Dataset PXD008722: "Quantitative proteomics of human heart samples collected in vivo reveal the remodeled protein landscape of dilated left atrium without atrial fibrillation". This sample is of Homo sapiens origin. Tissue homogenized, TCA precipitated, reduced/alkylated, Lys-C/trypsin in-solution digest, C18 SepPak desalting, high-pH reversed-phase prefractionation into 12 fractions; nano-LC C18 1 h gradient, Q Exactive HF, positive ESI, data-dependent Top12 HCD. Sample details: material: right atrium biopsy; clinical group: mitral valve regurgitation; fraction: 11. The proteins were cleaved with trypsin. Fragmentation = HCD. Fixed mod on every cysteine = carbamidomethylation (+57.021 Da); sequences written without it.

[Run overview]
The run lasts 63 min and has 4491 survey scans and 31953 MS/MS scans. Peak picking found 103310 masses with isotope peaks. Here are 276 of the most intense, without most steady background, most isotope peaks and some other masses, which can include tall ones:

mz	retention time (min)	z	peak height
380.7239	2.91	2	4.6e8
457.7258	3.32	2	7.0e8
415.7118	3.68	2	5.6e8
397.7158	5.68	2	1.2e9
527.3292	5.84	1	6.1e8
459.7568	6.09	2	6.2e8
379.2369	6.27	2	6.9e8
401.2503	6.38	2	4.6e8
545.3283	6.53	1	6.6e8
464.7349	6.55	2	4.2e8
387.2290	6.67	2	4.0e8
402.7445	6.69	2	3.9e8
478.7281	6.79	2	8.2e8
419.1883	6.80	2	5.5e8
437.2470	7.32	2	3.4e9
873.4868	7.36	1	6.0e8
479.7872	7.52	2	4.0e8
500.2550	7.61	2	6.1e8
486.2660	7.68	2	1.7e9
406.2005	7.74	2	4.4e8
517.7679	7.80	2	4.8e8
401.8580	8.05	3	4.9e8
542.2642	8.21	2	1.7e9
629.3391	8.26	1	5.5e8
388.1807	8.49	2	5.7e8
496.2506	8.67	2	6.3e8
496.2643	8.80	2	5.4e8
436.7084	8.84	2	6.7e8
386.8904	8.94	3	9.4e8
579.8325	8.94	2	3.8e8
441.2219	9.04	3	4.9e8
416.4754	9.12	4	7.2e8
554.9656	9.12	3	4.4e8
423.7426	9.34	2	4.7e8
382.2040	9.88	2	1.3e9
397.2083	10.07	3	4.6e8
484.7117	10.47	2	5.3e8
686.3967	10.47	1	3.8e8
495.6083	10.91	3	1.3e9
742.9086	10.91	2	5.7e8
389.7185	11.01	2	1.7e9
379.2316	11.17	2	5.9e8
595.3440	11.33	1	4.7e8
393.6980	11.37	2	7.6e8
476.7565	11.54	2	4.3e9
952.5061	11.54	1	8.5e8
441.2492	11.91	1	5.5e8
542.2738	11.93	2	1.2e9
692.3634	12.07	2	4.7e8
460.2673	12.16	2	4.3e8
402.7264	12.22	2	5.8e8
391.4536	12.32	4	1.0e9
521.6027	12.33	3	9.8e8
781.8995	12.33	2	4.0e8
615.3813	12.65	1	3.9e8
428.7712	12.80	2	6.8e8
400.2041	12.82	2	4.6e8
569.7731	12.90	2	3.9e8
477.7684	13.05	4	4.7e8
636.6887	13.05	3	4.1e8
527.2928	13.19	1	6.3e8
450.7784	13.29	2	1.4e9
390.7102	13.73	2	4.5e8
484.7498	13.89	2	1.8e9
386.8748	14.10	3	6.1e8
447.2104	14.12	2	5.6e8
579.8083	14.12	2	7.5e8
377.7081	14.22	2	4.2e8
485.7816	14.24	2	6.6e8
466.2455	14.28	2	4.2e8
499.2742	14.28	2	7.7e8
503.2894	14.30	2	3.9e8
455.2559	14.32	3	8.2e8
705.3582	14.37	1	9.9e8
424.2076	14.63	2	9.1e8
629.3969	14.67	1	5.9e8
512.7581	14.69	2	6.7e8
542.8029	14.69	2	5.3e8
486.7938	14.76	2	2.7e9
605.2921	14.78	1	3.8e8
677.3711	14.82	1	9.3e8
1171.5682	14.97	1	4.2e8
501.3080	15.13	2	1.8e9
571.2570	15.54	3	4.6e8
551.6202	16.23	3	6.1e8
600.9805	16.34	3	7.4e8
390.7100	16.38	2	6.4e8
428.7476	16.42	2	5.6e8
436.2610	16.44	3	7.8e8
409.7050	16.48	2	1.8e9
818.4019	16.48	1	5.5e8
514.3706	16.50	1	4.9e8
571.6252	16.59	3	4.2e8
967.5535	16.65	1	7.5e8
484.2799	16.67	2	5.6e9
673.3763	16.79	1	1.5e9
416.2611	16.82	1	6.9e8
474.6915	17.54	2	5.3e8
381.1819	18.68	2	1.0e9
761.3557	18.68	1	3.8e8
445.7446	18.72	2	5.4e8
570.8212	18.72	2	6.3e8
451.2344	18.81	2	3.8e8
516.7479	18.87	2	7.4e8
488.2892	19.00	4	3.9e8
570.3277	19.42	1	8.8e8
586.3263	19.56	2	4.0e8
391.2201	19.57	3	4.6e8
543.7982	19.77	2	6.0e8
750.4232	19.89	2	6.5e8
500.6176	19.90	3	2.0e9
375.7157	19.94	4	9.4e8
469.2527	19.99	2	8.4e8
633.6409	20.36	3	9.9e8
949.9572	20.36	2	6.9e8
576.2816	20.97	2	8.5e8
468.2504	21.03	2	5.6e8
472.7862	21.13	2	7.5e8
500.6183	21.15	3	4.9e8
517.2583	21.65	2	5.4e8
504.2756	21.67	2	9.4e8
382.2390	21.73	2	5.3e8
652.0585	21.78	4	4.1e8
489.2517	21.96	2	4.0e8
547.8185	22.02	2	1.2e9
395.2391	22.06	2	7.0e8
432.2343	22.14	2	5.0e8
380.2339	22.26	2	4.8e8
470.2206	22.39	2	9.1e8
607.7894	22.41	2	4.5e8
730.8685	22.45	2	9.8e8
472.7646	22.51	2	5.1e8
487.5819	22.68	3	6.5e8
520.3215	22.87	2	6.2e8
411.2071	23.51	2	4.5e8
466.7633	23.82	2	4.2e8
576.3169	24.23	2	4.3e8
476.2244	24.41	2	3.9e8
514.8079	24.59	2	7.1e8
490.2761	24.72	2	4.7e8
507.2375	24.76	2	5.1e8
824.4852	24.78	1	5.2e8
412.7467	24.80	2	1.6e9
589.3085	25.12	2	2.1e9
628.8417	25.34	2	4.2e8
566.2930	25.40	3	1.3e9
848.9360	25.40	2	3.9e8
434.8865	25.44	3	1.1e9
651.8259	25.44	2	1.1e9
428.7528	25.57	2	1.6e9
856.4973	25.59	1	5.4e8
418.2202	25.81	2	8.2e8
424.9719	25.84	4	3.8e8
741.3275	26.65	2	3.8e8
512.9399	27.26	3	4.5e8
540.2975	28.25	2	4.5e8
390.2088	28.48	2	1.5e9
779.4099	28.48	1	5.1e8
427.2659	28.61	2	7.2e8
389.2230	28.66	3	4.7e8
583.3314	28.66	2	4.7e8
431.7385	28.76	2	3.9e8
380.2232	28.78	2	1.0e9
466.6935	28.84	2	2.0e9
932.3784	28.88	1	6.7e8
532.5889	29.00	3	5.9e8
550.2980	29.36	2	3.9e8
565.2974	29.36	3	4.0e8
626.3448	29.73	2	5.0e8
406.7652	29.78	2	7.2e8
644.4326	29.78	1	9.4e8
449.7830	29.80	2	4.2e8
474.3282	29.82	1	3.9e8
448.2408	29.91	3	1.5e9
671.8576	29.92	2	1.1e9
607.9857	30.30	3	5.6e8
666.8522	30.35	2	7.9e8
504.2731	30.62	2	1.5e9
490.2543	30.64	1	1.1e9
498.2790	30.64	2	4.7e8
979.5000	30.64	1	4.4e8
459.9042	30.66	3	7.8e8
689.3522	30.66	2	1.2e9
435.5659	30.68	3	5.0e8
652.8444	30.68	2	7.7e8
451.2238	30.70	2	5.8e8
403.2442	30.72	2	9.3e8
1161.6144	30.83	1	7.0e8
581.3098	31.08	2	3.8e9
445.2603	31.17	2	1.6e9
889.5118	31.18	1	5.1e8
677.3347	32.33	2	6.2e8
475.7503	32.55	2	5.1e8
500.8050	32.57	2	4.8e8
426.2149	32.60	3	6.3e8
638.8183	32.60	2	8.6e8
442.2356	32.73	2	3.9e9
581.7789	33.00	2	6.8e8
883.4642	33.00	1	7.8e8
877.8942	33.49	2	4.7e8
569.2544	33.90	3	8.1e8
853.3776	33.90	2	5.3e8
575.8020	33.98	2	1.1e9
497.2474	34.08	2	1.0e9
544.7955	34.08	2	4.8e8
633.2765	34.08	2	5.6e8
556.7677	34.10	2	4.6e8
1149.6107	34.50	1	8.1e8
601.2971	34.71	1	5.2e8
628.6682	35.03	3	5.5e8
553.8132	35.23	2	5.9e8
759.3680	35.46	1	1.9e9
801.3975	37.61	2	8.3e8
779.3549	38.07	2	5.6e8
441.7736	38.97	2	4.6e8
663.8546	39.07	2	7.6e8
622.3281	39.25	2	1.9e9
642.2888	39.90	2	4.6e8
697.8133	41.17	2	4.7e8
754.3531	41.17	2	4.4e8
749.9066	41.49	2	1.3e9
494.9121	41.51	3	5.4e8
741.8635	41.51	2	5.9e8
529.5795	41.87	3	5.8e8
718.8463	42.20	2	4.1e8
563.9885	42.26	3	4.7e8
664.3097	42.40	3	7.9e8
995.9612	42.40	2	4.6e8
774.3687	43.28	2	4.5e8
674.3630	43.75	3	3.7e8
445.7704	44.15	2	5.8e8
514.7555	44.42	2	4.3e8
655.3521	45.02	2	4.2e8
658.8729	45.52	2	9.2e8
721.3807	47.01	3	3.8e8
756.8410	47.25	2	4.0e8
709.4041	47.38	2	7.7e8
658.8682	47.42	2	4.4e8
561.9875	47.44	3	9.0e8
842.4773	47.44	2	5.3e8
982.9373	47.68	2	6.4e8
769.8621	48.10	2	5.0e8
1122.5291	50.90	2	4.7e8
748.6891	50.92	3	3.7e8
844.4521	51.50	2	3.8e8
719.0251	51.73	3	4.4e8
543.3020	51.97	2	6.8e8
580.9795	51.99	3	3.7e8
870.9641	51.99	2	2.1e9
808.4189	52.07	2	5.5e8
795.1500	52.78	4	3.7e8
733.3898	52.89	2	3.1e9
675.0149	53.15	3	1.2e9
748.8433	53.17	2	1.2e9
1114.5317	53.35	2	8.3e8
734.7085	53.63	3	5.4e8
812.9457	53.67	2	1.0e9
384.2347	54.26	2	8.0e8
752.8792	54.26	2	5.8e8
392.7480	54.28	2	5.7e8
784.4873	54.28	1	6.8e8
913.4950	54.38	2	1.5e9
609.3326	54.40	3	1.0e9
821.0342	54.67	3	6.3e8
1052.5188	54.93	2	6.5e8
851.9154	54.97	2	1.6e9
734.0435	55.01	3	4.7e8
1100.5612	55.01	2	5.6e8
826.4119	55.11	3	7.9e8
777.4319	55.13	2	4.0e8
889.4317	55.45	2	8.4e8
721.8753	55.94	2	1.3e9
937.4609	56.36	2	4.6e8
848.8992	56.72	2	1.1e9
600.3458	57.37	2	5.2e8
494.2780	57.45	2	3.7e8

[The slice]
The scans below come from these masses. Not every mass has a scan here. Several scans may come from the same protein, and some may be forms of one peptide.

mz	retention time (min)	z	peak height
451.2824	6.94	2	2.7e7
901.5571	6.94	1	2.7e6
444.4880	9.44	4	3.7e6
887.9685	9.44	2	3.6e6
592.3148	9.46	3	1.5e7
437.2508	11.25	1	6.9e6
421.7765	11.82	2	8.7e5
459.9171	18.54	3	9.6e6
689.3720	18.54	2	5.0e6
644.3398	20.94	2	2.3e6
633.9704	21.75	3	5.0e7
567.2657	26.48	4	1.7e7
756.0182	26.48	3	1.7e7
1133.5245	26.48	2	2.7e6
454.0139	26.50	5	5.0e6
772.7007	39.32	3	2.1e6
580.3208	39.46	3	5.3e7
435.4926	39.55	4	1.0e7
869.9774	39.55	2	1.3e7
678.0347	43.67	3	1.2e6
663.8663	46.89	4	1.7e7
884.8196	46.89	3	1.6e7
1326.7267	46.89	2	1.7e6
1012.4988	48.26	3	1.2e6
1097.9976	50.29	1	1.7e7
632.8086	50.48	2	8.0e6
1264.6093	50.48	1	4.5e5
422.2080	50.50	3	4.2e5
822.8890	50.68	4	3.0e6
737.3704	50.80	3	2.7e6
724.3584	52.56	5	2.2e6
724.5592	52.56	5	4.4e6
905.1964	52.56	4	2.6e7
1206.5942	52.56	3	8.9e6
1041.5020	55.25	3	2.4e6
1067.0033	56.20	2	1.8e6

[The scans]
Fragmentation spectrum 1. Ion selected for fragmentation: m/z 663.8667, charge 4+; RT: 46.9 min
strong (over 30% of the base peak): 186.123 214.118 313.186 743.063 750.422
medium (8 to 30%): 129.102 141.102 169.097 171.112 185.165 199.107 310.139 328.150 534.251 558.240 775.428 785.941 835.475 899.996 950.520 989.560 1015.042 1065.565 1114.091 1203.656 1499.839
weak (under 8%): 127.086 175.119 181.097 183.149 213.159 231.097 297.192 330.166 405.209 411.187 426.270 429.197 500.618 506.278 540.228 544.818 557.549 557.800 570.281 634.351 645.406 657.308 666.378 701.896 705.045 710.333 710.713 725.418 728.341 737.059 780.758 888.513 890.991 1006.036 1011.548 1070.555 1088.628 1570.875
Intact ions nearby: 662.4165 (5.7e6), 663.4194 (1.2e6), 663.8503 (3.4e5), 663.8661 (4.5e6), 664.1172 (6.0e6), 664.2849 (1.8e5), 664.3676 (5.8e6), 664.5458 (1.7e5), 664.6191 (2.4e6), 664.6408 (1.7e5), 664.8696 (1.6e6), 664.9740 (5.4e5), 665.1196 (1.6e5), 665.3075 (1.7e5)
Matched peaks: y1 +R (175.119); y3 +TE (405.209); y4 +E (534.251); y6 +LK (775.428); y7 +L (888.513); y8 +T (989.560); y9 +V (1088.628); y9(2+) (544.818); y10 +D (1203.656); y11(2+) +K (666.378); y12(2+) +A (701.896); y13 +P (1499.839); y13(2+) (750.422); y13(3+) (500.618); y14 +A (1570.875); y14(2+) (785.941); y15(2+) +V (835.475); y16(2+) +E (899.996); y17(2+) +T (950.520); y18(2+) +E (1015.042); y19(2+) +T (1065.565); y19(3+) (710.713); y20(2+) +P (1114.091); y20(3+) (743.063); y21(3+) +L (780.758); b2 +NV (214.118); b3 +V (313.186); b4 +L (426.270); y16-H2O(2+) (890.991); y18-H2O(2+) (1006.036); a2 (186.123); internal-AP-CO (141.102); internal-AP (169.097); internal-VA (171.112); internal-PT-H2O (181.097); internal-VL-CO (185.165); internal-PT (199.107); internal-VL (213.159); internal-TE (231.097); internal-PAK (297.192); internal-PTE-H2O (310.139); internal-PTE (328.150); internal-TEV (330.166); internal-PTET (429.197); internal-PTETE (558.240); internal-PTETEV (657.308)
Peptide matches:
- NVVLPTETEVAPAKDVTLLKETER (0.99)
Protein: Microtubule-associated protein 4 (MAP4, P27816)

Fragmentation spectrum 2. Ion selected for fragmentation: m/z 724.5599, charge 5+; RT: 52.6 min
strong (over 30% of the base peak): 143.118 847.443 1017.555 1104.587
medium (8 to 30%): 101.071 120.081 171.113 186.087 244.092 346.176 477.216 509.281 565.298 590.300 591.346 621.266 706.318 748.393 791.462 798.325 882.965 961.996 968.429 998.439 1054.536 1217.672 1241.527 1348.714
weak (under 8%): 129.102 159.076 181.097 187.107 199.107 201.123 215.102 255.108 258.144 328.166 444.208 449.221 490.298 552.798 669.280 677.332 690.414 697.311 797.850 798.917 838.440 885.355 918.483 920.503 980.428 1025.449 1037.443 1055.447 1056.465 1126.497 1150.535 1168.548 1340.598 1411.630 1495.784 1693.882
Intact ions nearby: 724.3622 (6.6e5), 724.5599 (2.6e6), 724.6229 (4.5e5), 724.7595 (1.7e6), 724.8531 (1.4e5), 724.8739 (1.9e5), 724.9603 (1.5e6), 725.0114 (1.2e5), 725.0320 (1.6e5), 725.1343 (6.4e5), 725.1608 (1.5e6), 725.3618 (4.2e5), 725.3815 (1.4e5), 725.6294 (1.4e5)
Matched peaks: y5 (490.298); y6 +T (591.346); y7 +V (690.414); y8 +T (791.462); y9 +E (920.503); y10 +P (1017.555); y10(2+) (509.281); y11 +S (1104.587); y11(2+) (552.798); y12 +I (1217.672); y13 +M (1348.714); y14 +F (1495.784); y14(2+) (748.393); y15(2+) +T (798.917); y16 +P (1693.882); y16(2+) (847.443); y16(3+) (565.298); y17(2+) +A (882.965); y18(2+) +A (918.483); y19(2+) +S (961.996); y21(2+) +GQ (1054.536); b2 +GI (171.113); b3 +S (258.144); b9 (968.429); b11 +SL (1168.548); b13 +QD (1411.630); b13(2+) (706.318); y1-H2O (129.102); y16-H2O(2+) (838.440); b10-H2O (1037.443); b11-H2O (1150.535); b13-H2O(2+) (697.311); a2 (143.118); internal-SA (159.076); internal-PT-H2O (181.097); internal-GQ (186.087); internal-DV-CO (187.107); internal-PT (199.107); internal-IS (201.123); internal-DV (215.102); internal-QD (244.092); internal-PTF-H2O (328.166); internal-PTF (346.176); internal-SLQD (444.208); internal-PTFM (477.216); internal-PTFMI (590.300); internal-PTFMIS (677.332); immonium Q (101.071); immonium F (120.081)
Peptide matches:
- GISEDSHLESLQDVGQSAAPTFMISPETVTGTGKK isolated at M+1 (0.99)
Protein: Microtubule-associated protein 4 (MAP4, P27816)

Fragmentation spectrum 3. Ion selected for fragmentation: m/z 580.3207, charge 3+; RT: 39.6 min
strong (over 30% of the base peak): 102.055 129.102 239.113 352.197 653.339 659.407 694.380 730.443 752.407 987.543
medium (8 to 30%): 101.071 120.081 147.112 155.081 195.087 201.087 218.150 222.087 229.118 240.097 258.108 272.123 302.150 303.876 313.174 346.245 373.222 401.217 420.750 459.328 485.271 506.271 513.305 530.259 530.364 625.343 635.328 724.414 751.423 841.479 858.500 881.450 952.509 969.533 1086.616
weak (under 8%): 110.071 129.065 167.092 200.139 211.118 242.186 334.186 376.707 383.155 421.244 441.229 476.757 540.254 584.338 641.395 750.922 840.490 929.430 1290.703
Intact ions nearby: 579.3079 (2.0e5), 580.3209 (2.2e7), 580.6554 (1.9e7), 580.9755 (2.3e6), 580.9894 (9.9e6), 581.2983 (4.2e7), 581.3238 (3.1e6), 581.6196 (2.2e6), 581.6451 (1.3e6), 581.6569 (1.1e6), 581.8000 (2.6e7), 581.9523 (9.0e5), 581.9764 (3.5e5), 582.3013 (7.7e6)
Matched peaks: y1 +K (147.112); y2 +A (218.150); y3 +K (346.245); y4 +L (459.328); y5 +A (530.364); y6 +E (659.407); y7 +A (730.443); y8 +Q (858.500); y9 +E (987.543); y10 +V (1086.616); y12 +GF (1290.703); y13(2+) +P (694.380); y14(2+) +L (750.922); b2 +TH (239.113); b3 +L (352.197); b5 +PG (506.271); b6 +F (653.339); b7 +V (752.407); b7(2+) (376.707); b8 +E (881.450); b8(2+) (441.229); y1-H2O (129.102); y2-H2O (200.139); y6-H2O (641.395); y8-H2O (840.490); y8-NH3 (841.479); y8-H2O(2+) (420.750); y8-NH3(2+) (421.244); y9-H2O (969.533); y9-H2O(2+) (485.271); b3-H2O (334.186); b6-H2O (635.328); a2 (211.118); a6 (625.343); a7 (724.414); internal-PG (155.081); internal-AE (201.087); internal-VE (229.118); internal-EQ-H2O (240.097); internal-LK (242.186); internal-EQ (258.108); internal-AEA (272.123); internal-PGF (302.150); internal-PGFV (401.217); internal-PGFVE (530.259); immonium Q (101.071); immonium E (102.055); immonium H (110.071); immonium F (120.081); y14(2+) isotope (751.423)
Peptide matches:
- THLPGFVEQAEALKAK (0.99)
Protein: Peroxiredoxin-5, mitochondrial (PRDX5, P30044)

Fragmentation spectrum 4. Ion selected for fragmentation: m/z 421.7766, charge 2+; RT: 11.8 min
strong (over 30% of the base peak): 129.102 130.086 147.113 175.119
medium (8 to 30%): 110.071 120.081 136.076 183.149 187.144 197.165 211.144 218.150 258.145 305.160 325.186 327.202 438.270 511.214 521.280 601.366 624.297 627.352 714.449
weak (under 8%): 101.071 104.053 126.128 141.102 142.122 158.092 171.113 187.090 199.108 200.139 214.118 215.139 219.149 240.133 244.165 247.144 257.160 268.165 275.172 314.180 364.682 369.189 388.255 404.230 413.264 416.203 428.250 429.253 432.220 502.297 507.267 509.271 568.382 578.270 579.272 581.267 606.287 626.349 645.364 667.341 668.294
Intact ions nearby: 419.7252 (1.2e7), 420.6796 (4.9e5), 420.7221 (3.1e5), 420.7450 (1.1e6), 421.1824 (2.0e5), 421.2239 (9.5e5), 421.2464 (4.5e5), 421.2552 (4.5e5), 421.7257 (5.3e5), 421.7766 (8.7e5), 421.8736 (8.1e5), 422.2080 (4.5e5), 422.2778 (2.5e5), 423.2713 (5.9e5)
Matched peaks: y1 +K (147.113); y2 +Q (275.172); y3 +L (388.255); y4 +N (502.297); y5 +V (601.366); y6 +I (714.449); b5 (568.382); y1-H2O (129.102); y1-NH3 (130.086); y2-H2O (257.160); y2-NH3 (258.145); b4-NH3 (438.270); b4-H2O(2+) (219.149); precursor-NH3(2+) (413.264); internal-IVN (327.202); immonium Q (101.071)
Peptide matches:
- KIVNLQK (0.85)
- KINVLQK (0.05)
Protein: A-kinase anchor protein 9 (AKAP9, Q99996) (or a close relative)

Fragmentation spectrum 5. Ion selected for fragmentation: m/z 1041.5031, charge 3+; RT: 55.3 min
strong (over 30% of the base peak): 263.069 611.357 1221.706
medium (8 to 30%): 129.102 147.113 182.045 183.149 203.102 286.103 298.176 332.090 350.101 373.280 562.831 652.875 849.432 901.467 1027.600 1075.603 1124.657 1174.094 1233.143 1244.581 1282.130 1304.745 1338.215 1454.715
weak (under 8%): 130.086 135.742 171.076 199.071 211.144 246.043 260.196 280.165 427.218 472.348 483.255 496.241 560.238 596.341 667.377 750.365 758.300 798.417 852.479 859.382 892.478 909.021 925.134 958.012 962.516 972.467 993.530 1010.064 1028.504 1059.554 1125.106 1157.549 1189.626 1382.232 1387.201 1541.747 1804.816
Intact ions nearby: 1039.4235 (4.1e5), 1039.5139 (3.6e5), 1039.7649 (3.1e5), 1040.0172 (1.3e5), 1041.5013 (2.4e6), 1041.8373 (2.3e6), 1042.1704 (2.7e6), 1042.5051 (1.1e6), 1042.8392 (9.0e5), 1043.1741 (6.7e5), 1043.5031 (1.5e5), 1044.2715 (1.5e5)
Matched peaks: y1 +K (147.113); y2 +I (260.196); y3 +L (373.280); y4 +V (472.348); y9 (1027.600); y10 +P (1124.657); y10(2+) (562.831); y11 +P (1221.706); y11(2+) (611.357); y16(2+) (901.467); y17(2+) +L (958.012); y18(2+) +A (993.530); y21(2+) +TEM (1174.094); y23(2+) +SE (1282.130); y25(2+) +PL (1387.201); y25(3+) (925.134); b2 +DM[Oxidation] (263.069); b3 +S (350.101); b5 +PL (560.238); y1-H2O (129.102); y1-NH3 (130.086); y12-H3PO4 (1304.745); y12-H3PO4(2+) (652.875); y16-H3PO4(2+) (852.479); y17-H3PO4(2+) (909.021); y19-H3PO4(2+) (1010.064); y21-H3PO4(2+) (1125.106); y22-H3PO4(2+) (1189.626); y23-H3PO4(2+) (1233.143); y25-H3PO4(2+) (1338.215); b2-CH4SO (199.071); b3-CH4SO (286.103); b3-H2O (332.090); b5-CH4SO (496.241); b7-H2O (758.300); internal-PL-CO (183.149); internal-PL (211.144); internal-SPL-H2O (280.165); internal-SPL (298.176); internal-PLSE (427.218)
Peptide matches:
- DM[Oxidation]SPLSETEMALGKDVT[Phospho]PPPETEVVLIK (0.98)
Protein: Microtubule-associated protein 4 (MAP4, P27816)

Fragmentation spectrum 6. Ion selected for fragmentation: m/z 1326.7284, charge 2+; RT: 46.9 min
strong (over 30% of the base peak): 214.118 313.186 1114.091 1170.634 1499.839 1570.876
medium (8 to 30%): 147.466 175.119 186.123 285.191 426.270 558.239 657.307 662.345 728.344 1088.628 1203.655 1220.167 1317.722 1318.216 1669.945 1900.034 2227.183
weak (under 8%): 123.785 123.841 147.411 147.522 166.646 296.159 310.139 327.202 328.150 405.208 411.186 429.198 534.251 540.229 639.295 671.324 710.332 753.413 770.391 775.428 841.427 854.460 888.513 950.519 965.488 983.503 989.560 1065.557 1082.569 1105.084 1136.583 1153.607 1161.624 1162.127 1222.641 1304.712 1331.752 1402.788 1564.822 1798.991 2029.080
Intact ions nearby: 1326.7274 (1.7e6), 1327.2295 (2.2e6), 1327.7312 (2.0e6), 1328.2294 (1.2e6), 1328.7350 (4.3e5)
Same neutral mass as scan 1, at another charge and at about the same time. Recurring here: that scan's y8, y9, y10, y13, y14, y17(2+), y19(2+) and y20(2+).
Matched peaks: y1 +R (175.119); y3 +TE (405.208); y4 +E (534.251); y5 +K (662.345); y6 +L (775.428); y7 +L (888.513); y8 +T (989.560); y9 +V (1088.628); y10 +D (1203.655); y11 +K (1331.752); y12 +A (1402.788); y13 +P (1499.839); y14 +A (1570.876); y15 +V (1669.945); y16 +E (1798.991); y17 +T (1900.034); y17(2+) (950.519); y18 +E (2029.080); y19(2+) +T (1065.557); y20 +P (2227.183); y20(2+) (1114.091); y21(2+) +L (1170.634); y22(2+) +V (1220.167); b2 +NV (214.118); b3 +V (313.186); b4 +L (426.270); b7 +PTE (753.413); b8 +T (854.460); b9 +E (983.503); b10 +V (1082.569); b11 +A (1153.607); b15 (1564.822); y20-H2O(2+) (1105.084); y21-H2O(2+) (1161.624); y21-NH3(2+) (1162.127); b3-NH3 (296.159); b9-H2O (965.488); b11-NH3 (1136.583); a2 (186.123); a3 (285.191); precursor-H2O(2+) (1317.722); precursor-NH3(2+) (1318.216); internal-PTE-H2O (310.139); internal-PTE (328.150); internal-PTET (429.198); internal-PTETE (558.239); internal-PTETEV (657.307)
Peptide matches:
- NVVLPTETEVAPAKDVTLLKETER (0.99)
Protein: Microtubule-associated protein 4 (MAP4, P27816)

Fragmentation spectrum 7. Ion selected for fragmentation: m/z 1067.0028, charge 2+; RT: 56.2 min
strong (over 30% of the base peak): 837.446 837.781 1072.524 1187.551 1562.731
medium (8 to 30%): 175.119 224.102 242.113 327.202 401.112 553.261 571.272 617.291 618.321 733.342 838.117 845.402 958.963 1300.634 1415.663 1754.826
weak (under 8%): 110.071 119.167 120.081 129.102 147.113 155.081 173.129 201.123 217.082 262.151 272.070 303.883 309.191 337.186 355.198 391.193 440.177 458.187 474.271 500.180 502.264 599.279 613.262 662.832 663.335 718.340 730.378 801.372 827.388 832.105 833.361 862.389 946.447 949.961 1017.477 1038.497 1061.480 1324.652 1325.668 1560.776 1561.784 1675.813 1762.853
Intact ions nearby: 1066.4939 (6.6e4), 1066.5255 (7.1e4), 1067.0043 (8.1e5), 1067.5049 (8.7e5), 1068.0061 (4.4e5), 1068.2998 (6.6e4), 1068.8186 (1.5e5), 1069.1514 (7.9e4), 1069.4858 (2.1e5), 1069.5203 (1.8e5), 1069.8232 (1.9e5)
Matched peaks: none made
Peptide matches: unknown

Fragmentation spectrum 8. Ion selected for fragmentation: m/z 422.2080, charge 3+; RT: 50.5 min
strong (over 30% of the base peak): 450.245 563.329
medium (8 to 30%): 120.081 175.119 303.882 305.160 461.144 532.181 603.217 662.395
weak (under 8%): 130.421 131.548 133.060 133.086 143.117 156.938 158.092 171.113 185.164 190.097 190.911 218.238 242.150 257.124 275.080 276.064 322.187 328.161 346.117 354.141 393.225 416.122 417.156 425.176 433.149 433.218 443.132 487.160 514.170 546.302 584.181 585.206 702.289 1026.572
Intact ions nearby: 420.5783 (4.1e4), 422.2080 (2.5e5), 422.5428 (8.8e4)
Matched peaks: y1 +R (175.119); y2 +F (322.187); y3 +A (393.225); y4 +G (450.245); y5 +L (563.329); y6 +V (662.395); b2 +DC (276.064); b5 +GGA (461.144); b6 +A (532.181); b7 +A (603.217); b8 +V (702.289); y1-NH3 (158.092); y2-NH3 (305.160); y4-NH3 (433.218); y5-NH3 (546.302); b5-H2O (443.132); b6-H2O (514.170); b7-H2O (585.206); a5 (433.149); internal-AV-CO (143.117); internal-AV (171.113); internal-AAV (242.150); internal-GGAA (257.124); internal-CGG (275.080); internal-CGGA (346.117); immonium F (120.081)
Peptide matches:
- DCGGAAAVLGAFR (0.99)
Protein: Probable aminopeptidase NPEPL1 (NPEPL1, Q8NDH3)

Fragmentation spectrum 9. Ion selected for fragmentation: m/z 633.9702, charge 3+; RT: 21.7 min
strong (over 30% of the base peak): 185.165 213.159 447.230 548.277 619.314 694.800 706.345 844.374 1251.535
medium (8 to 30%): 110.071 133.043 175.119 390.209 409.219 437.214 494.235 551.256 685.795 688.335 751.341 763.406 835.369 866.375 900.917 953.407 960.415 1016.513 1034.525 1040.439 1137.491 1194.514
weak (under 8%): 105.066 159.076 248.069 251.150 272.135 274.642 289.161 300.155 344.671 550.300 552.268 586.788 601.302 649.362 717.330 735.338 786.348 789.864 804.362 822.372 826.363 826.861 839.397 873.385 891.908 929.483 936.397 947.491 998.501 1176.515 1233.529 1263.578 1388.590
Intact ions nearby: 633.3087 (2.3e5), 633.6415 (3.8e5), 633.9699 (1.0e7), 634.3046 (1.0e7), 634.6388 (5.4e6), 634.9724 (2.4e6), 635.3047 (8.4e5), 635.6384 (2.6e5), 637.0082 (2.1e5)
Matched peaks: none made
Peptide matches: unassigned

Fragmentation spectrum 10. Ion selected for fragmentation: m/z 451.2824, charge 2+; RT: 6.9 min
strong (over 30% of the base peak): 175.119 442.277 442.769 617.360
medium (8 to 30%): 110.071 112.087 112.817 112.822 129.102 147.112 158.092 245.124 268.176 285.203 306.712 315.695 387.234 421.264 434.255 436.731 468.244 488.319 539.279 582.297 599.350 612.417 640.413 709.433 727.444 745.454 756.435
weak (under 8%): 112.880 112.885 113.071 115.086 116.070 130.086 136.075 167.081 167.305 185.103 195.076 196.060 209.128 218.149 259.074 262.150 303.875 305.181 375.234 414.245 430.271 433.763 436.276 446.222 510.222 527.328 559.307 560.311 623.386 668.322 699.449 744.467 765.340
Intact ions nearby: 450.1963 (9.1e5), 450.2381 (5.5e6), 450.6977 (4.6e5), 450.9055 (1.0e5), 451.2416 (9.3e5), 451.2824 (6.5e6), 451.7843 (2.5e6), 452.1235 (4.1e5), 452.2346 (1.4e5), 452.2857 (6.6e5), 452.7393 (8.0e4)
Matched peaks: y1 +R (175.119); y2 +S (262.150); y3 +I (375.234); y4 +L (488.319); y5 +E (617.360); y6(2+) +R (387.234); b2 +KR (285.203); b3 +E (414.245); b4 +L (527.328); b5 +I (640.413); b6 +S (727.444); y1-NH3 (158.092); y2-NH3 (245.124); y5-H2O (599.350); y6-NH3 (756.435); b2-NH3 (268.176); b5-NH3 (623.386); b6-H2O (709.433); a5 (612.417); a6 (699.449); precursor-H2O(2+) (442.277); precursor-NH3(2+) (442.769); immonium R-NH3 (112.087)
Peptide matches:
- KRELISR (0.99)
Protein: EH domain-containing protein 4 (EHD4, Q9H223)

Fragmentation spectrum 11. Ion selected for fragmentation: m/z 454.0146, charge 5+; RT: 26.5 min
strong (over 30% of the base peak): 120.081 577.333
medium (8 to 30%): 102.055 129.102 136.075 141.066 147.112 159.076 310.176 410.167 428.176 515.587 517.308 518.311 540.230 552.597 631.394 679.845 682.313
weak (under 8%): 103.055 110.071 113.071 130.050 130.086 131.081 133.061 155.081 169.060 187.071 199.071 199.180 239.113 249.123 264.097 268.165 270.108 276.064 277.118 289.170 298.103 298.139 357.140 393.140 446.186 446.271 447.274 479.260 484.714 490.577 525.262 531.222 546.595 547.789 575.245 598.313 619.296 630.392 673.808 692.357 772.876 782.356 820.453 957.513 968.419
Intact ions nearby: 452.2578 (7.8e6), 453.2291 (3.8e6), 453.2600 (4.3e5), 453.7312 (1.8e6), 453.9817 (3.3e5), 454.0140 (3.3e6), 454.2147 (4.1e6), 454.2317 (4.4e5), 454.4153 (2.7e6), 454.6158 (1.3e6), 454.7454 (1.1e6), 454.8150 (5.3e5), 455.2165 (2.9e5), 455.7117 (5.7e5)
Matched peaks: y1 +K (147.112); y2 +Y (310.176); y5 +PGI (577.333); y5(2+) (289.170); y6 +D (692.357); y7 +K (820.453); y8 +H (957.513); y8(2+) (479.260); y9(2+) +H (547.789); y10(2+) +T (598.313); y11(2+) +Y (679.845); y13(2+) +GE (772.876); y13(3+) (515.587); b2 +GT (159.076); b5 +ESA (446.186); y1-H2O (129.102); y1-NH3 (130.086); b2-H2O (141.066); b3-H2O (270.108); b4-H2O (357.140); b5-H2O (428.176); b6-H2O (575.245); a2 (131.081); internal-PG (155.081); internal-EG-H2O (169.060); internal-EG (187.071); internal-TH (239.113); internal-FE-CO (249.123); internal-PGI (268.165); internal-FE (277.118); internal-EYTH (531.222); immonium E (102.055); immonium H (110.071); immonium F (120.081); immonium Y (136.075)
Peptide matches:
- GTESAFEGEYTHHKDPGIYK (0.99)
Protein: Methionine-R-sulfoxide reductase B3 (MSRB3, Q8IXL7)

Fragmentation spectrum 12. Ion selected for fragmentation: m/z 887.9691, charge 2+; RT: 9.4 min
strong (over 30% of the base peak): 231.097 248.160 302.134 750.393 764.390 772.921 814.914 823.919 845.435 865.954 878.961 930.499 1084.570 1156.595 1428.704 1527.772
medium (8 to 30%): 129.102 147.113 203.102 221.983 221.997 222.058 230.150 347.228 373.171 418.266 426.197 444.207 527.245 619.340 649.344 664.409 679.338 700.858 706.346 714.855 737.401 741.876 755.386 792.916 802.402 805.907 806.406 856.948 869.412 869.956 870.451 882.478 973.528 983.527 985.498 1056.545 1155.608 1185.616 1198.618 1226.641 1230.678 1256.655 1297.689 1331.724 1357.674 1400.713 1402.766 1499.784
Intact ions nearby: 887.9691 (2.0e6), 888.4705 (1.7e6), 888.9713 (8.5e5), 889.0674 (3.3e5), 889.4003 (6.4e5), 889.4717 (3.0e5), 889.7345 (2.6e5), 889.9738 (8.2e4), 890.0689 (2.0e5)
Matched peaks: y1 +K (147.113); y2 +T (248.160); y3 +V (347.228); y4 +A (418.266); y6 +SN (619.340); y8 +PE (845.435); y9 +K (973.528); y11 +TR (1230.678); y12 +T (1331.724); y13 +A (1402.766); y14(2+) +A (737.401); y15(2+) +A (772.921); b2 +TE (231.097); b3 +A (302.134); b4 +A (373.171); b5 +A (444.207); b8 +TTR (802.402); b9 +K (930.499); b11 +PE (1156.595); b13 +SN (1357.674); b13(2+) (679.338); b14 +A (1428.704); b14(2+) (714.855); b15 +V (1527.772); b15(2+) (764.390); b16(2+) +T (814.914); y1-H2O (129.102); y2-H2O (230.150); b5-H2O (426.197); b6-H2O (527.245); b14-NH3(2+) (706.346); b15-H2O(2+) (755.386); b16-H2O(2+) (805.907); b16-NH3(2+) (806.406); a2 (203.102); a14 (1400.713); a15 (1499.784); precursor-H2O(2+) (878.961)
Peptide matches:
- TEAAATTRKPESNAVTK (0.99)
Protein: Microtubule-associated protein 4 (MAP4, P27816)

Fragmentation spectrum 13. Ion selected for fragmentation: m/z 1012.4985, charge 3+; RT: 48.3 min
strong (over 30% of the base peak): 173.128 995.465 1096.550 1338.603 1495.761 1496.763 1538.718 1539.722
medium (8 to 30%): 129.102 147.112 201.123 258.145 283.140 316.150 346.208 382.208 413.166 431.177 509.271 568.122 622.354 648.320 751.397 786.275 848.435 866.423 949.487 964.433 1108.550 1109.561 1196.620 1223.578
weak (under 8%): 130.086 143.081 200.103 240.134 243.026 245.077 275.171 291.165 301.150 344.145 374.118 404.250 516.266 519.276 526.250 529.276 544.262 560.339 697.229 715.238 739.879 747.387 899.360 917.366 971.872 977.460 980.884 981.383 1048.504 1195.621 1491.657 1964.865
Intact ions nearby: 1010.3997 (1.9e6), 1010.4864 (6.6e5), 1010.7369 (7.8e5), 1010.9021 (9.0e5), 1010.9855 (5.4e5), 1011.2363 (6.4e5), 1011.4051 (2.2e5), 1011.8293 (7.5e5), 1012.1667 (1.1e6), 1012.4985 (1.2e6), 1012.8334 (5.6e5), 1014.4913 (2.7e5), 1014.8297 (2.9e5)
Matched peaks: none made
Peptide matches: unassigned

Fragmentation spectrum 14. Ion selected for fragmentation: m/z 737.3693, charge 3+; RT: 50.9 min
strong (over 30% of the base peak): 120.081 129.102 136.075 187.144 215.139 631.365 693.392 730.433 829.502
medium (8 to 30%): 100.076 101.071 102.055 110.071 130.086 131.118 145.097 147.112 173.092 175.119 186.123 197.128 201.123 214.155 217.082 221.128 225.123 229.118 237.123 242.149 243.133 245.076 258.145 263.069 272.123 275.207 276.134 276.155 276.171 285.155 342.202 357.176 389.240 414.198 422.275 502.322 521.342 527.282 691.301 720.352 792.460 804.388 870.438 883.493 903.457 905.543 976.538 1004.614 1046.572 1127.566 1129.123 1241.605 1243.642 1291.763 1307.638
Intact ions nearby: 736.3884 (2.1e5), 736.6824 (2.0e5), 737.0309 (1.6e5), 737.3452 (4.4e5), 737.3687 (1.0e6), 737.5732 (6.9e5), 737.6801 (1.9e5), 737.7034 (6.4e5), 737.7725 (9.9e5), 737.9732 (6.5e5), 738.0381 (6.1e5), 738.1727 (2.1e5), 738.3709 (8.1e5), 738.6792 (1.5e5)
Matched peaks: y1 +K (147.112); y2 +E (276.155); y3 +I (389.240); y4 +L (502.322); y5 +E (631.365); y6 +V (730.433); y7 +V (829.502); y8 +M[Oxidation] (976.538); y11 +SDE (1307.638); b2 +AT (173.092); b7 (691.301); b8 +L (804.388); b9 +V (903.457); y1-H2O (129.102); y1-NH3 (130.086); y2-H2O (258.145); y11-CH4SO (1243.642); a2 (145.097); internal-VEL (342.202); immonium E (102.055)
Peptide matches:
- ATM[Oxidation]DAGKLVSDEM[Oxidation]VVELIEK (0.99)
Protein: Adenylate kinase 2, mitochondrial (AK2, P54819)

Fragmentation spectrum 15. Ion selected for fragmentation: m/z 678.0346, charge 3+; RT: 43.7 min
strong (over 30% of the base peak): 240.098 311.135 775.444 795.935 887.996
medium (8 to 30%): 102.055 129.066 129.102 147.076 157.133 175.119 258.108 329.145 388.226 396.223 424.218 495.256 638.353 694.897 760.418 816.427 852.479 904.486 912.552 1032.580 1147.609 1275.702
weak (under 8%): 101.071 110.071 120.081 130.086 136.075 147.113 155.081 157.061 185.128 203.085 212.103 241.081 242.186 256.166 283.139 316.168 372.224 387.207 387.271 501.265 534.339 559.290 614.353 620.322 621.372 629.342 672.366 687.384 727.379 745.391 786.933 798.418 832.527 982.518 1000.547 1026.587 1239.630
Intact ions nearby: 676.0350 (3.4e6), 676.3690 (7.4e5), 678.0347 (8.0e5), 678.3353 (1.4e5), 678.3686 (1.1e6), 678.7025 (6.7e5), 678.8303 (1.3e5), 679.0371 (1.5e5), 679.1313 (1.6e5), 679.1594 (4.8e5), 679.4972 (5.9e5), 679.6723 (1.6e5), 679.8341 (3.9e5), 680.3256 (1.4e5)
Matched peaks: y1 +R (175.119); y3 +IV (387.271); y4 +F (534.339); y5 +S (621.372); y7 +PG (775.444); y7(2+) (388.226); y8 +E (904.486); y9 +K (1032.580); y10 +D (1147.609); y11 +K (1275.702); y11(2+) (638.353); y12(2+) +L (694.897); y13(2+) +M (760.418); y14(2+) +A (795.935); y15(2+) +I (852.479); y16(2+) +A (887.996); b2 +EQ (258.108); b3 +A (329.145); y14-H2O(2+) (786.933); b2-H2O (240.098); b2-NH3 (241.081); b3-H2O (311.135); b4-H2O (424.218); b5-H2O (495.256); b11-H2O (1239.630); b11-H2O(2+) (620.322); a1 (102.055); internal-PG (155.081); internal-AI-CO (157.133); internal-AI (185.128); internal-AM (203.085); internal-LK (242.186); internal-AIA (256.166); internal-IAM (316.168); internal-KDK (372.224); internal-AIAM (387.207); internal-KDKE (501.265); immonium Q (101.071); immonium F (120.081)
Peptide matches:
- EQAIAMLKDKEPGSFIVR (0.99)
Protein: Tensin-3 (TNS3, Q68CZ2)

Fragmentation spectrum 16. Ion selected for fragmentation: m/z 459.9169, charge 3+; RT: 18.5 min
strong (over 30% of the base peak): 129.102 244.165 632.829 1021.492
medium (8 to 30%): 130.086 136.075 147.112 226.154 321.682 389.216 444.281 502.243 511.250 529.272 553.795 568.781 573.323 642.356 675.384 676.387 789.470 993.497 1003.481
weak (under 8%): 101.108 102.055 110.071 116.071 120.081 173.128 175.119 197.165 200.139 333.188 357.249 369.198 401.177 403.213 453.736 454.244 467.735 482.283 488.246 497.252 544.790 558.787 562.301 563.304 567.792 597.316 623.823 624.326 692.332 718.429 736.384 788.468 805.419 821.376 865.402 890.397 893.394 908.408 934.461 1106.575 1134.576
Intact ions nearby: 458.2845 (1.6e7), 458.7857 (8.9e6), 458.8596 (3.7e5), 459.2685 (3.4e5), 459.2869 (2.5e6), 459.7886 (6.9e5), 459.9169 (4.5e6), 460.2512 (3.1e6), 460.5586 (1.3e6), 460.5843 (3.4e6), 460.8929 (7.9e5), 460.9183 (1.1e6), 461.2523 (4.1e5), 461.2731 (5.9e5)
Matched peaks: y1 +K (147.112); y2 +P (244.165); y3 +L (357.249); y4 +S (444.281); y5 +E (573.323); y6 +Y (736.384); y9(2+) +RED (568.781); y10(2+) +K (632.829); b5 (642.356); b5(2+) (321.682); b6 +Y (805.419); b6(2+) (403.213); b7 +E (934.461); b7(2+) (467.735); b8 +S (1021.492); b8(2+) (511.250); b9 +L (1134.576); b9(2+) (567.792); y1-H2O (129.102); y1-NH3 (130.086); y2-H2O (226.154); y10-H2O(2+) (623.823); b8-H2O (1003.481); b8-H2O(2+) (502.243); b9-H2O(2+) (558.787); a8 (993.497); a9 (1106.575); precursor-NH3(3+) (454.244); internal-RED (401.177); internal-KRED (529.272); immonium K (101.108); immonium E (102.055); immonium Y (136.075); y10-H2O(2+) isotope (624.326)
Peptide matches:
- IKREDYESLPK (0.99)
Protein: Deoxynucleoside triphosphate triphosphohydrolase SAMHD1 (SAMHD1, Q9Y3Z3)

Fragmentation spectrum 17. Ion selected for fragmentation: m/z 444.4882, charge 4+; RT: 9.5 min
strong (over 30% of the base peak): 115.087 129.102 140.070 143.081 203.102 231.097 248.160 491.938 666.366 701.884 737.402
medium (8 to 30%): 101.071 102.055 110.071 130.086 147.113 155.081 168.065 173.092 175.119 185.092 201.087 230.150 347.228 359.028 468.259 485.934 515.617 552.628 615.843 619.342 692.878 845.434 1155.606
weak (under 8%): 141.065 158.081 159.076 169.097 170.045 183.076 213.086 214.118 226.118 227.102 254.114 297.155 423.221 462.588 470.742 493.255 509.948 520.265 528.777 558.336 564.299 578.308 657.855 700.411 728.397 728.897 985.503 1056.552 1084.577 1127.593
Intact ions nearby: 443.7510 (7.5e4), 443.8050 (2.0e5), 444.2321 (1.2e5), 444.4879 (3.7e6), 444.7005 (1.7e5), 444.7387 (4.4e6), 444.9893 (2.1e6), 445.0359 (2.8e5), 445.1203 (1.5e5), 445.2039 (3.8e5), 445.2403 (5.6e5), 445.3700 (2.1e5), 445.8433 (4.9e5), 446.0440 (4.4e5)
The same neutral mass as scan 12, in a different charge state and at about the same time. The peaks in common include that scan's b2, y1, y2, y3, y6, y8 and y14(2+).
Matched peaks: y1 +K (147.113); y2 +T (248.160); y3 +V (347.228); y6 +SNA (619.342); y8 +PE (845.434); y8(2+) (423.221); y11(2+) +TRK (615.843); y12(2+) +T (666.366); y13(2+) +A (701.884); y13(3+) (468.259); y14(2+) +A (737.402); y14(3+) (491.938); y15(3+) +A (515.617); b2 +TE (231.097); y1-H2O (129.102); y1-NH3 (130.086); y2-H2O (230.150); y12-NH3(2+) (657.855); y13-H2O(2+) (692.878); y14-H2O(2+) (728.397); y14-NH3(2+) (728.897); b2-H2O (213.086); a2 (203.102); internal-AA-CO (115.087); internal-AA (143.081); internal-AT-H2O (155.081); internal-AT (173.092); internal-EA-H2O (183.076); internal-EA (201.087); internal-AAA (214.118); internal-PE (227.102); immonium E (102.055)
Peptide matches:
- TEAAATTRKPESNAVTK (0.99)
Protein: Microtubule-associated protein 4 (MAP4, P27816)

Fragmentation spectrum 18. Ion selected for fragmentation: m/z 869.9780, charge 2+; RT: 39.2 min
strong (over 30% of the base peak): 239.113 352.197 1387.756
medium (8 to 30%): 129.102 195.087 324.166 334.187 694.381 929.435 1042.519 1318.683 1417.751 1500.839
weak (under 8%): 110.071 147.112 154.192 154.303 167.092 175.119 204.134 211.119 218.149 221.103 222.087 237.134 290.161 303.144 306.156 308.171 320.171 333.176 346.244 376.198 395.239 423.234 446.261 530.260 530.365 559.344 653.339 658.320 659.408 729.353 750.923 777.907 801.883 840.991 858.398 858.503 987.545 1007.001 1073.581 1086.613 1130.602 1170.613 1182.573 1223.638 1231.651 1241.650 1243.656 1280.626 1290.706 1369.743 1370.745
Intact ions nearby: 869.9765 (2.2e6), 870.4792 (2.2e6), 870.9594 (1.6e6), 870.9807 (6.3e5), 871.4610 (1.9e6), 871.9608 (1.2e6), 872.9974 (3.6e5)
The same neutral mass as scan 3, in a different charge state and at about the same time. Recurring here: that scan's y5, y6, y8, y9, y10, y12, y13(2+) and y14(2+).
Matched peaks: y1 +K (147.112); y2 +A (218.149); y3 +K (346.244); y5 +AL (530.365); y6 +E (659.408); y8 +QA (858.503); y9 +E (987.545); y10 +V (1086.613); y12 +GF (1290.706); y13 +P (1387.756); y13(2+) (694.381); y14 +L (1500.839); y14(2+) (750.923); b2 +TH (239.113); b3 +L (352.197); b6 +PGF (653.339); b12 (1280.626); y1-H2O (129.102); y13-H2O (1369.743); b2-H2O (221.103); b3-H2O (334.187); a2 (211.119); internal-PGFVE (530.260); internal-PGFVEQ (658.320); immonium H (110.071); y13-H2O isotope (1370.745)
Peptide matches:
- THLPGFVEQAEALKAK (0.99)
Protein: Peroxiredoxin-5, mitochondrial (PRDX5, P30044)
Likely interfering peptide: VSHVSTGGGASLELLEGK/2 at m/z 870.96, with y2 (204.134); b3 (324.166); y3 (333.176); b4 (423.234); y4 (446.261); y5 (559.344); y11 (1073.581); y12 (1130.602); b13 (1182.573); y13 (1231.651); y14 (1318.683); y15 (1417.751)

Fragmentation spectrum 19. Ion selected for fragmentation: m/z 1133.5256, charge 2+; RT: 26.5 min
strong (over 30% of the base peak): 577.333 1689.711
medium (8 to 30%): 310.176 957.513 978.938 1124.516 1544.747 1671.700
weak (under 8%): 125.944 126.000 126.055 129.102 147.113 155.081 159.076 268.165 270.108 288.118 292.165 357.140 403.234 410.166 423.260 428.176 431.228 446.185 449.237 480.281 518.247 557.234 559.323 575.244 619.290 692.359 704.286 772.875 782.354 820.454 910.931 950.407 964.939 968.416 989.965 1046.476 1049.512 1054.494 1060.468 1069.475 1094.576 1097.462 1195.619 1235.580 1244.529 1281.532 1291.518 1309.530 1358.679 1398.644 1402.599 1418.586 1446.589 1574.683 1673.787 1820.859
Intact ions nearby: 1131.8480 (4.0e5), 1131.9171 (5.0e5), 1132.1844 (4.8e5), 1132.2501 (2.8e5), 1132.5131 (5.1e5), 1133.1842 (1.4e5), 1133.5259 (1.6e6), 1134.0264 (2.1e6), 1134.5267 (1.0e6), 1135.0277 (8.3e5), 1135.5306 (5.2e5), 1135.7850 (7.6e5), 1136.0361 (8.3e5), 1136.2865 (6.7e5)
Same neutral mass as scan 11, at another charge and at about the same time. Recurring here: scan 11's b5, y1, y2, y5, y6, y7, y8 and y13(2+).
Matched peaks: y1 +K (147.113); y2 +Y (310.176); y3 +I (423.260); y4 +G (480.281); y5 +P (577.333); y6 +D (692.359); y7 +K (820.454); y8 +H (957.513); y9 +H (1094.576); y10 +T (1195.619); y11 +Y (1358.679); y13 +GE (1544.747); y13(2+) (772.875); y14 +E (1673.787); y15 +F (1820.859); y15(2+) (910.931); y17(2+) +SA (989.965); y18(2+) +E (1054.494); b2 +GT (159.076); b3 +E (288.118); b5 +SA (446.185); b12 (1309.530); b13 +H (1446.589); b14 +K (1574.683); b15 +D (1689.711); b18(2+) +PGI (978.938); b19(2+) +Y (1060.468); y1-H2O (129.102); y2-H2O (292.165); b3-H2O (270.108); b4-H2O (357.140); b5-H2O (428.176); b6-H2O (575.244); b7-H2O (704.286); b12-H2O (1291.518); b15-H2O (1671.700); a12 (1281.532); a13 (1418.586); precursor-H2O(2+) (1124.516); internal-PG (155.081); internal-PGI (268.165); internal-PGIY (431.228); internal-HHKD (518.247)
Peptide matches:
- GTESAFEGEYTHHKDPGIYK (0.99)
Protein: Methionine-R-sulfoxide reductase B3 (MSRB3, Q8IXL7)

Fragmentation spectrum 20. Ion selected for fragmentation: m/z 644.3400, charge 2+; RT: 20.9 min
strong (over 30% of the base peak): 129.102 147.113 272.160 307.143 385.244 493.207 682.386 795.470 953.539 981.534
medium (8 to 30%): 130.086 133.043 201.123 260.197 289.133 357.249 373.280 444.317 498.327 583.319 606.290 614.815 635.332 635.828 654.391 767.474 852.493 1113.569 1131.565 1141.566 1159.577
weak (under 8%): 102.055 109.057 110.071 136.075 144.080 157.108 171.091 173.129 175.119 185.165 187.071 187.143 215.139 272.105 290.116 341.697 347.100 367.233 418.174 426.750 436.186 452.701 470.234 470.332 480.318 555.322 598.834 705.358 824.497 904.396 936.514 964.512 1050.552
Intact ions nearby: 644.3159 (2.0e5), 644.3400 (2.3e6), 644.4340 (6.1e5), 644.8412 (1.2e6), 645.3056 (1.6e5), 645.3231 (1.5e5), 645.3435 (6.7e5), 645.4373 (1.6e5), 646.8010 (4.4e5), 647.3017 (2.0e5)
Matched peaks: y1 +K (147.113); y2 +C (307.143); y3 +Q[Deamidated] (436.186); y4 +G (493.207); y5 +I (606.290); y6 +V (705.358); y10 (1131.565); b4 (470.234); b5 +I (583.319); b6 +V (682.386); b6(2+) (341.697); b7 +I (795.470); b8 +G (852.493); b8(2+) (426.750); b9 +Q[Deamidated] (981.534); b10 +C (1141.566); y1-H2O (129.102); y1-NH3 (130.086); y2-H2O (289.133); y2-NH3 (290.116); y3-H2O (418.174); b9-NH3 (964.512); a5 (555.322); a6 (654.391); a7 (767.474); a8 (824.497); a9 (953.539); a10 (1113.569); precursor-H2O(2+) (635.332); precursor-NH3(2+) (635.828); internal-GQ[Deamidated] (187.071); internal-GQ[Deamidated]C (347.100); immonium E (102.055); immonium C(cam) (133.043)
Peptide matches:
- RPSEIVIGQ[Deamidated]CK (0.99)
Protein: Histidine-rich glycoprotein (HRG, P04196)

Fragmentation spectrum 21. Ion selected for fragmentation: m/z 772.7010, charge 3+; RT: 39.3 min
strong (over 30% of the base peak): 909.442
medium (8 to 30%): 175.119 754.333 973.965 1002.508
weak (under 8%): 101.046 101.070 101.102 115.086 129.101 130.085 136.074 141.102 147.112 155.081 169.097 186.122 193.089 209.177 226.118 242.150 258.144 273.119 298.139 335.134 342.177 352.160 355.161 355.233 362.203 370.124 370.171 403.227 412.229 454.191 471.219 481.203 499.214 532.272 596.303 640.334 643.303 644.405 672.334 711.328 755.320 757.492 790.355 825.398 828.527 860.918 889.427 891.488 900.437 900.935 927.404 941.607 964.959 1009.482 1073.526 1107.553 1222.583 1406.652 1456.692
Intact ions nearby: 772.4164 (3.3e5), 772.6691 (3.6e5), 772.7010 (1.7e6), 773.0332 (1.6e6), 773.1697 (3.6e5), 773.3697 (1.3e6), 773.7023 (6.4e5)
Matched peaks: none made
Peptide matches: unknown

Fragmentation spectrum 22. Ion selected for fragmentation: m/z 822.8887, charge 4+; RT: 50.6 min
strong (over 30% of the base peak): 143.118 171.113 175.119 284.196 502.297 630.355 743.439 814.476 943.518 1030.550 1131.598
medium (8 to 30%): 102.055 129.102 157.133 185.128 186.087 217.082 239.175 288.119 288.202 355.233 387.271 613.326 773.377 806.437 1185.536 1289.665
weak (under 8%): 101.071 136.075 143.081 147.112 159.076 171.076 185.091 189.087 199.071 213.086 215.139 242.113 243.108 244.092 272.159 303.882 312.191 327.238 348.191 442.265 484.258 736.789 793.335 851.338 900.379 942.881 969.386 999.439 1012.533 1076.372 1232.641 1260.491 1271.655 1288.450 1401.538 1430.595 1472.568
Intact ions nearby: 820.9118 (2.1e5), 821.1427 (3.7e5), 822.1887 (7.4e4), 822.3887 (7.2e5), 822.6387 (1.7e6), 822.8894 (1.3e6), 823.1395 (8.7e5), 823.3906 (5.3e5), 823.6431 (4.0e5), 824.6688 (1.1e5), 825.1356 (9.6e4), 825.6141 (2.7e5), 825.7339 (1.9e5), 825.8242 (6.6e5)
Matched peaks: y1 +R (175.119); y2 +I (288.202); y3 +V (387.271); y4 +D (502.297); y5 +Q (630.355); y6 +I (743.439); y7 +A (814.476); y8 +E (943.518); y9 +S (1030.550); y10 +T (1131.598); y11 +T (1232.641); y12 +G (1289.665); b2 +AV (171.113); b3 +L (284.196); b4 +A (355.233); b5 +S (442.265); b13 (1430.595); b19(2+) (999.439); y5-NH3 (613.326); y9-H2O (1012.533); y12-H2O (1271.655); a2 (143.118); a4 (327.238); internal-LA-CO (157.133); internal-AS (159.076); internal-TS-H2O (171.076); internal-PD-CO (185.091); internal-LA (185.128); internal-GQ (186.087); internal-TS (189.087); internal-SE-H2O (199.071); internal-PD (213.086); internal-SE (217.082); internal-GGQ (243.108); internal-NE (244.092); internal-LAS (272.159); internal-SEA (288.119); immonium Q (101.071); immonium E (102.055)
Peptide matches:
- AVLASMDNENM[Oxidation]HTPDIGGQGTTSEAIQDVIR isolated at M+2 (0.50)
- AVLASM[Oxidation]DNENMHTPDIGGQGTTSEAIQDVIR isolated at M+2 (0.45)
Protein: Isocitrate dehydrogenase [NAD] subunit gamma, mitochondrial (IDH3G, P51553)

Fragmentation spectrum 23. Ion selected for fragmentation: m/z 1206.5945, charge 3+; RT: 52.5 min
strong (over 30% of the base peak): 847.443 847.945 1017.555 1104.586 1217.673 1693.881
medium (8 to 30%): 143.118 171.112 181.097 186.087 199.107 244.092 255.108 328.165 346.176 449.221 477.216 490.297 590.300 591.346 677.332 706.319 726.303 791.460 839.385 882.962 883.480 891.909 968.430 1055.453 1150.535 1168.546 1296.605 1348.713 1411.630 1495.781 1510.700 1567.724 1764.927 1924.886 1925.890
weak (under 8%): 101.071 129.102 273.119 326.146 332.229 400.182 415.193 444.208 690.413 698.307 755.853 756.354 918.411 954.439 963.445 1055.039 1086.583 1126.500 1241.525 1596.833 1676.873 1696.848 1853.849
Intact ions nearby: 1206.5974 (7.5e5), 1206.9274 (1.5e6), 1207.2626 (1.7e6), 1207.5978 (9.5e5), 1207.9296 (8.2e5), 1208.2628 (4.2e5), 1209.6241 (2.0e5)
Matched peaks: y3 +GKK (332.229); y5 +GT (490.297); y6 +T (591.346); y7 +V (690.413); y8 +T (791.460); y10 +PE (1017.555); y11 +S (1104.586); y12 +I (1217.673); y13 +M (1348.713); y14 +F (1495.781); y15 +T (1596.833); y16 +P (1693.881); y16(2+) (847.443); y17 +A (1764.927); y17(2+) (882.962); b2 +GI (171.112); b7 (726.303); b8 +L (839.385); b9 +E (968.430); b10 +S (1055.453); b11 +L (1168.546); b12 +Q (1296.605); b13 +D (1411.630); b13(2+) (706.319); b14 +V (1510.700); b14(2+) (755.853); b15 +G (1567.724); b17(2+) +QS (891.909); b18 +A (1853.849); b19 +A (1924.886); y1-H2O (129.102); y11-H2O (1086.583); b11-H2O (1150.535); b19-NH3(2+) (954.439); a2 (143.118); a7 (698.307); internal-PT-H2O (181.097); internal-GQ (186.087); internal-PT (199.107); internal-QD (244.092); internal-GQS-H2O (255.108); internal-GQS (273.119); internal-PTF-H2O (328.165); internal-PTF (346.176); internal-QDVG (400.182); internal-SLQD (444.208); internal-PTFM (477.216); internal-PTFMI (590.300); internal-PTFMIS (677.332); immonium Q (101.071); b14(2+) isotope (756.354); y16(2+) isotope (847.945); b19 isotope (1925.890)
Peptide matches:
- GISEDSHLESLQDVGQSAAPTFMISPETVTGTGKK (0.99)
Protein: Microtubule-associated protein 4 (MAP4, P27816)

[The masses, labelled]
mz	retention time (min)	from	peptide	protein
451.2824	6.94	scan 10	KRELISR	EHD4
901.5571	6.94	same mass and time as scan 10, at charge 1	KRELISR	EHD4
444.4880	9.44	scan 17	TEAAATTRKPESNAVTK	MAP4
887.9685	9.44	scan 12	TEAAATTRKPESNAVTK	MAP4
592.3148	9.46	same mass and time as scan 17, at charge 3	TEAAATTRKPESNAVTK	MAP4
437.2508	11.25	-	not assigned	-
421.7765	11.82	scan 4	KIVNLQK	AKAP9 (or a close relative)
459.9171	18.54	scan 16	IKREDYESLPK	SAMHD1
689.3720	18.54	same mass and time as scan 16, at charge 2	IKREDYESLPK	SAMHD1
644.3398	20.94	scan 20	RPSEIVIGQ[Deamidated]CK	HRG
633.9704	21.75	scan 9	not assigned	-
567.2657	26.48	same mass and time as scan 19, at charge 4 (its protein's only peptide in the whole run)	GTESAFEGEYTHHKDPGIYK	MSRB3 (rests on one peptide)
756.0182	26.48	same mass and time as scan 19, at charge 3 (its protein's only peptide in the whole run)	GTESAFEGEYTHHKDPGIYK	MSRB3 (rests on one peptide)
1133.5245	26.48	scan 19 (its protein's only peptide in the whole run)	GTESAFEGEYTHHKDPGIYK	MSRB3 (rests on one peptide)
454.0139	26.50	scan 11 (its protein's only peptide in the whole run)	GTESAFEGEYTHHKDPGIYK	MSRB3 (rests on one peptide)
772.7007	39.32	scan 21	not assigned	-
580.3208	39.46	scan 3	THLPGFVEQAEALKAK	PRDX5
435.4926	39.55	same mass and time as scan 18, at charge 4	THLPGFVEQAEALKAK	PRDX5
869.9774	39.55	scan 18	THLPGFVEQAEALKAK	PRDX5
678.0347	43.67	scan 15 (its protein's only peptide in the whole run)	EQAIAMLKDKEPGSFIVR	TNS3 (rests on one peptide)
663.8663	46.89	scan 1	NVVLPTETEVAPAKDVTLLKETER	MAP4
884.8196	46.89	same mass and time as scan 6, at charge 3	NVVLPTETEVAPAKDVTLLKETER	MAP4
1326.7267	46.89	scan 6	NVVLPTETEVAPAKDVTLLKETER	MAP4
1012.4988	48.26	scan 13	not assigned	-
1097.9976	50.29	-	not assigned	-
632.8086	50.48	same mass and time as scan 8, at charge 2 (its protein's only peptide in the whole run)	DCGGAAAVLGAFR	NPEPL1 (rests on one peptide)
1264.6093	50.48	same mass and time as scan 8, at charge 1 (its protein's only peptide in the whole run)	DCGGAAAVLGAFR	NPEPL1 (rests on one peptide)
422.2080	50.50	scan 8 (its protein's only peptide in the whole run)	DCGGAAAVLGAFR	NPEPL1 (rests on one peptide)
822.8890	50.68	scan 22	AVLASMDNENM[Oxidation]HTPDIGGQGTTSEAIQDVIR isolated at M+2 (site uncertain)	IDH3G
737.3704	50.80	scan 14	ATM[Oxidation]DAGKLVSDEM[Oxidation]VVELIEK	AK2
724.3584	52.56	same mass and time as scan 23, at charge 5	GISEDSHLESLQDVGQSAAPTFMISPETVTGTGKK	MAP4
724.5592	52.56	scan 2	GISEDSHLESLQDVGQSAAPTFMISPETVTGTGKK isolated at M+1	MAP4
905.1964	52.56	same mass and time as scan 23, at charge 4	GISEDSHLESLQDVGQSAAPTFMISPETVTGTGKK	MAP4
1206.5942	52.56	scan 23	GISEDSHLESLQDVGQSAAPTFMISPETVTGTGKK	MAP4
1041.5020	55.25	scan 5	DM[Oxidation]SPLSETEMALGKDVT[Phospho]PPPETEVVLIK	MAP4
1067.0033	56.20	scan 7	not assigned	-

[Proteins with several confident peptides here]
- Scans 1, 2, 5, 6, 12, 17 and 23: 4 peptides of Microtubule-associated protein 4 (MAP4, P27816). These scans cover residues 333-356, 505-532, 600-634 and 960-976 of its 1152 residues.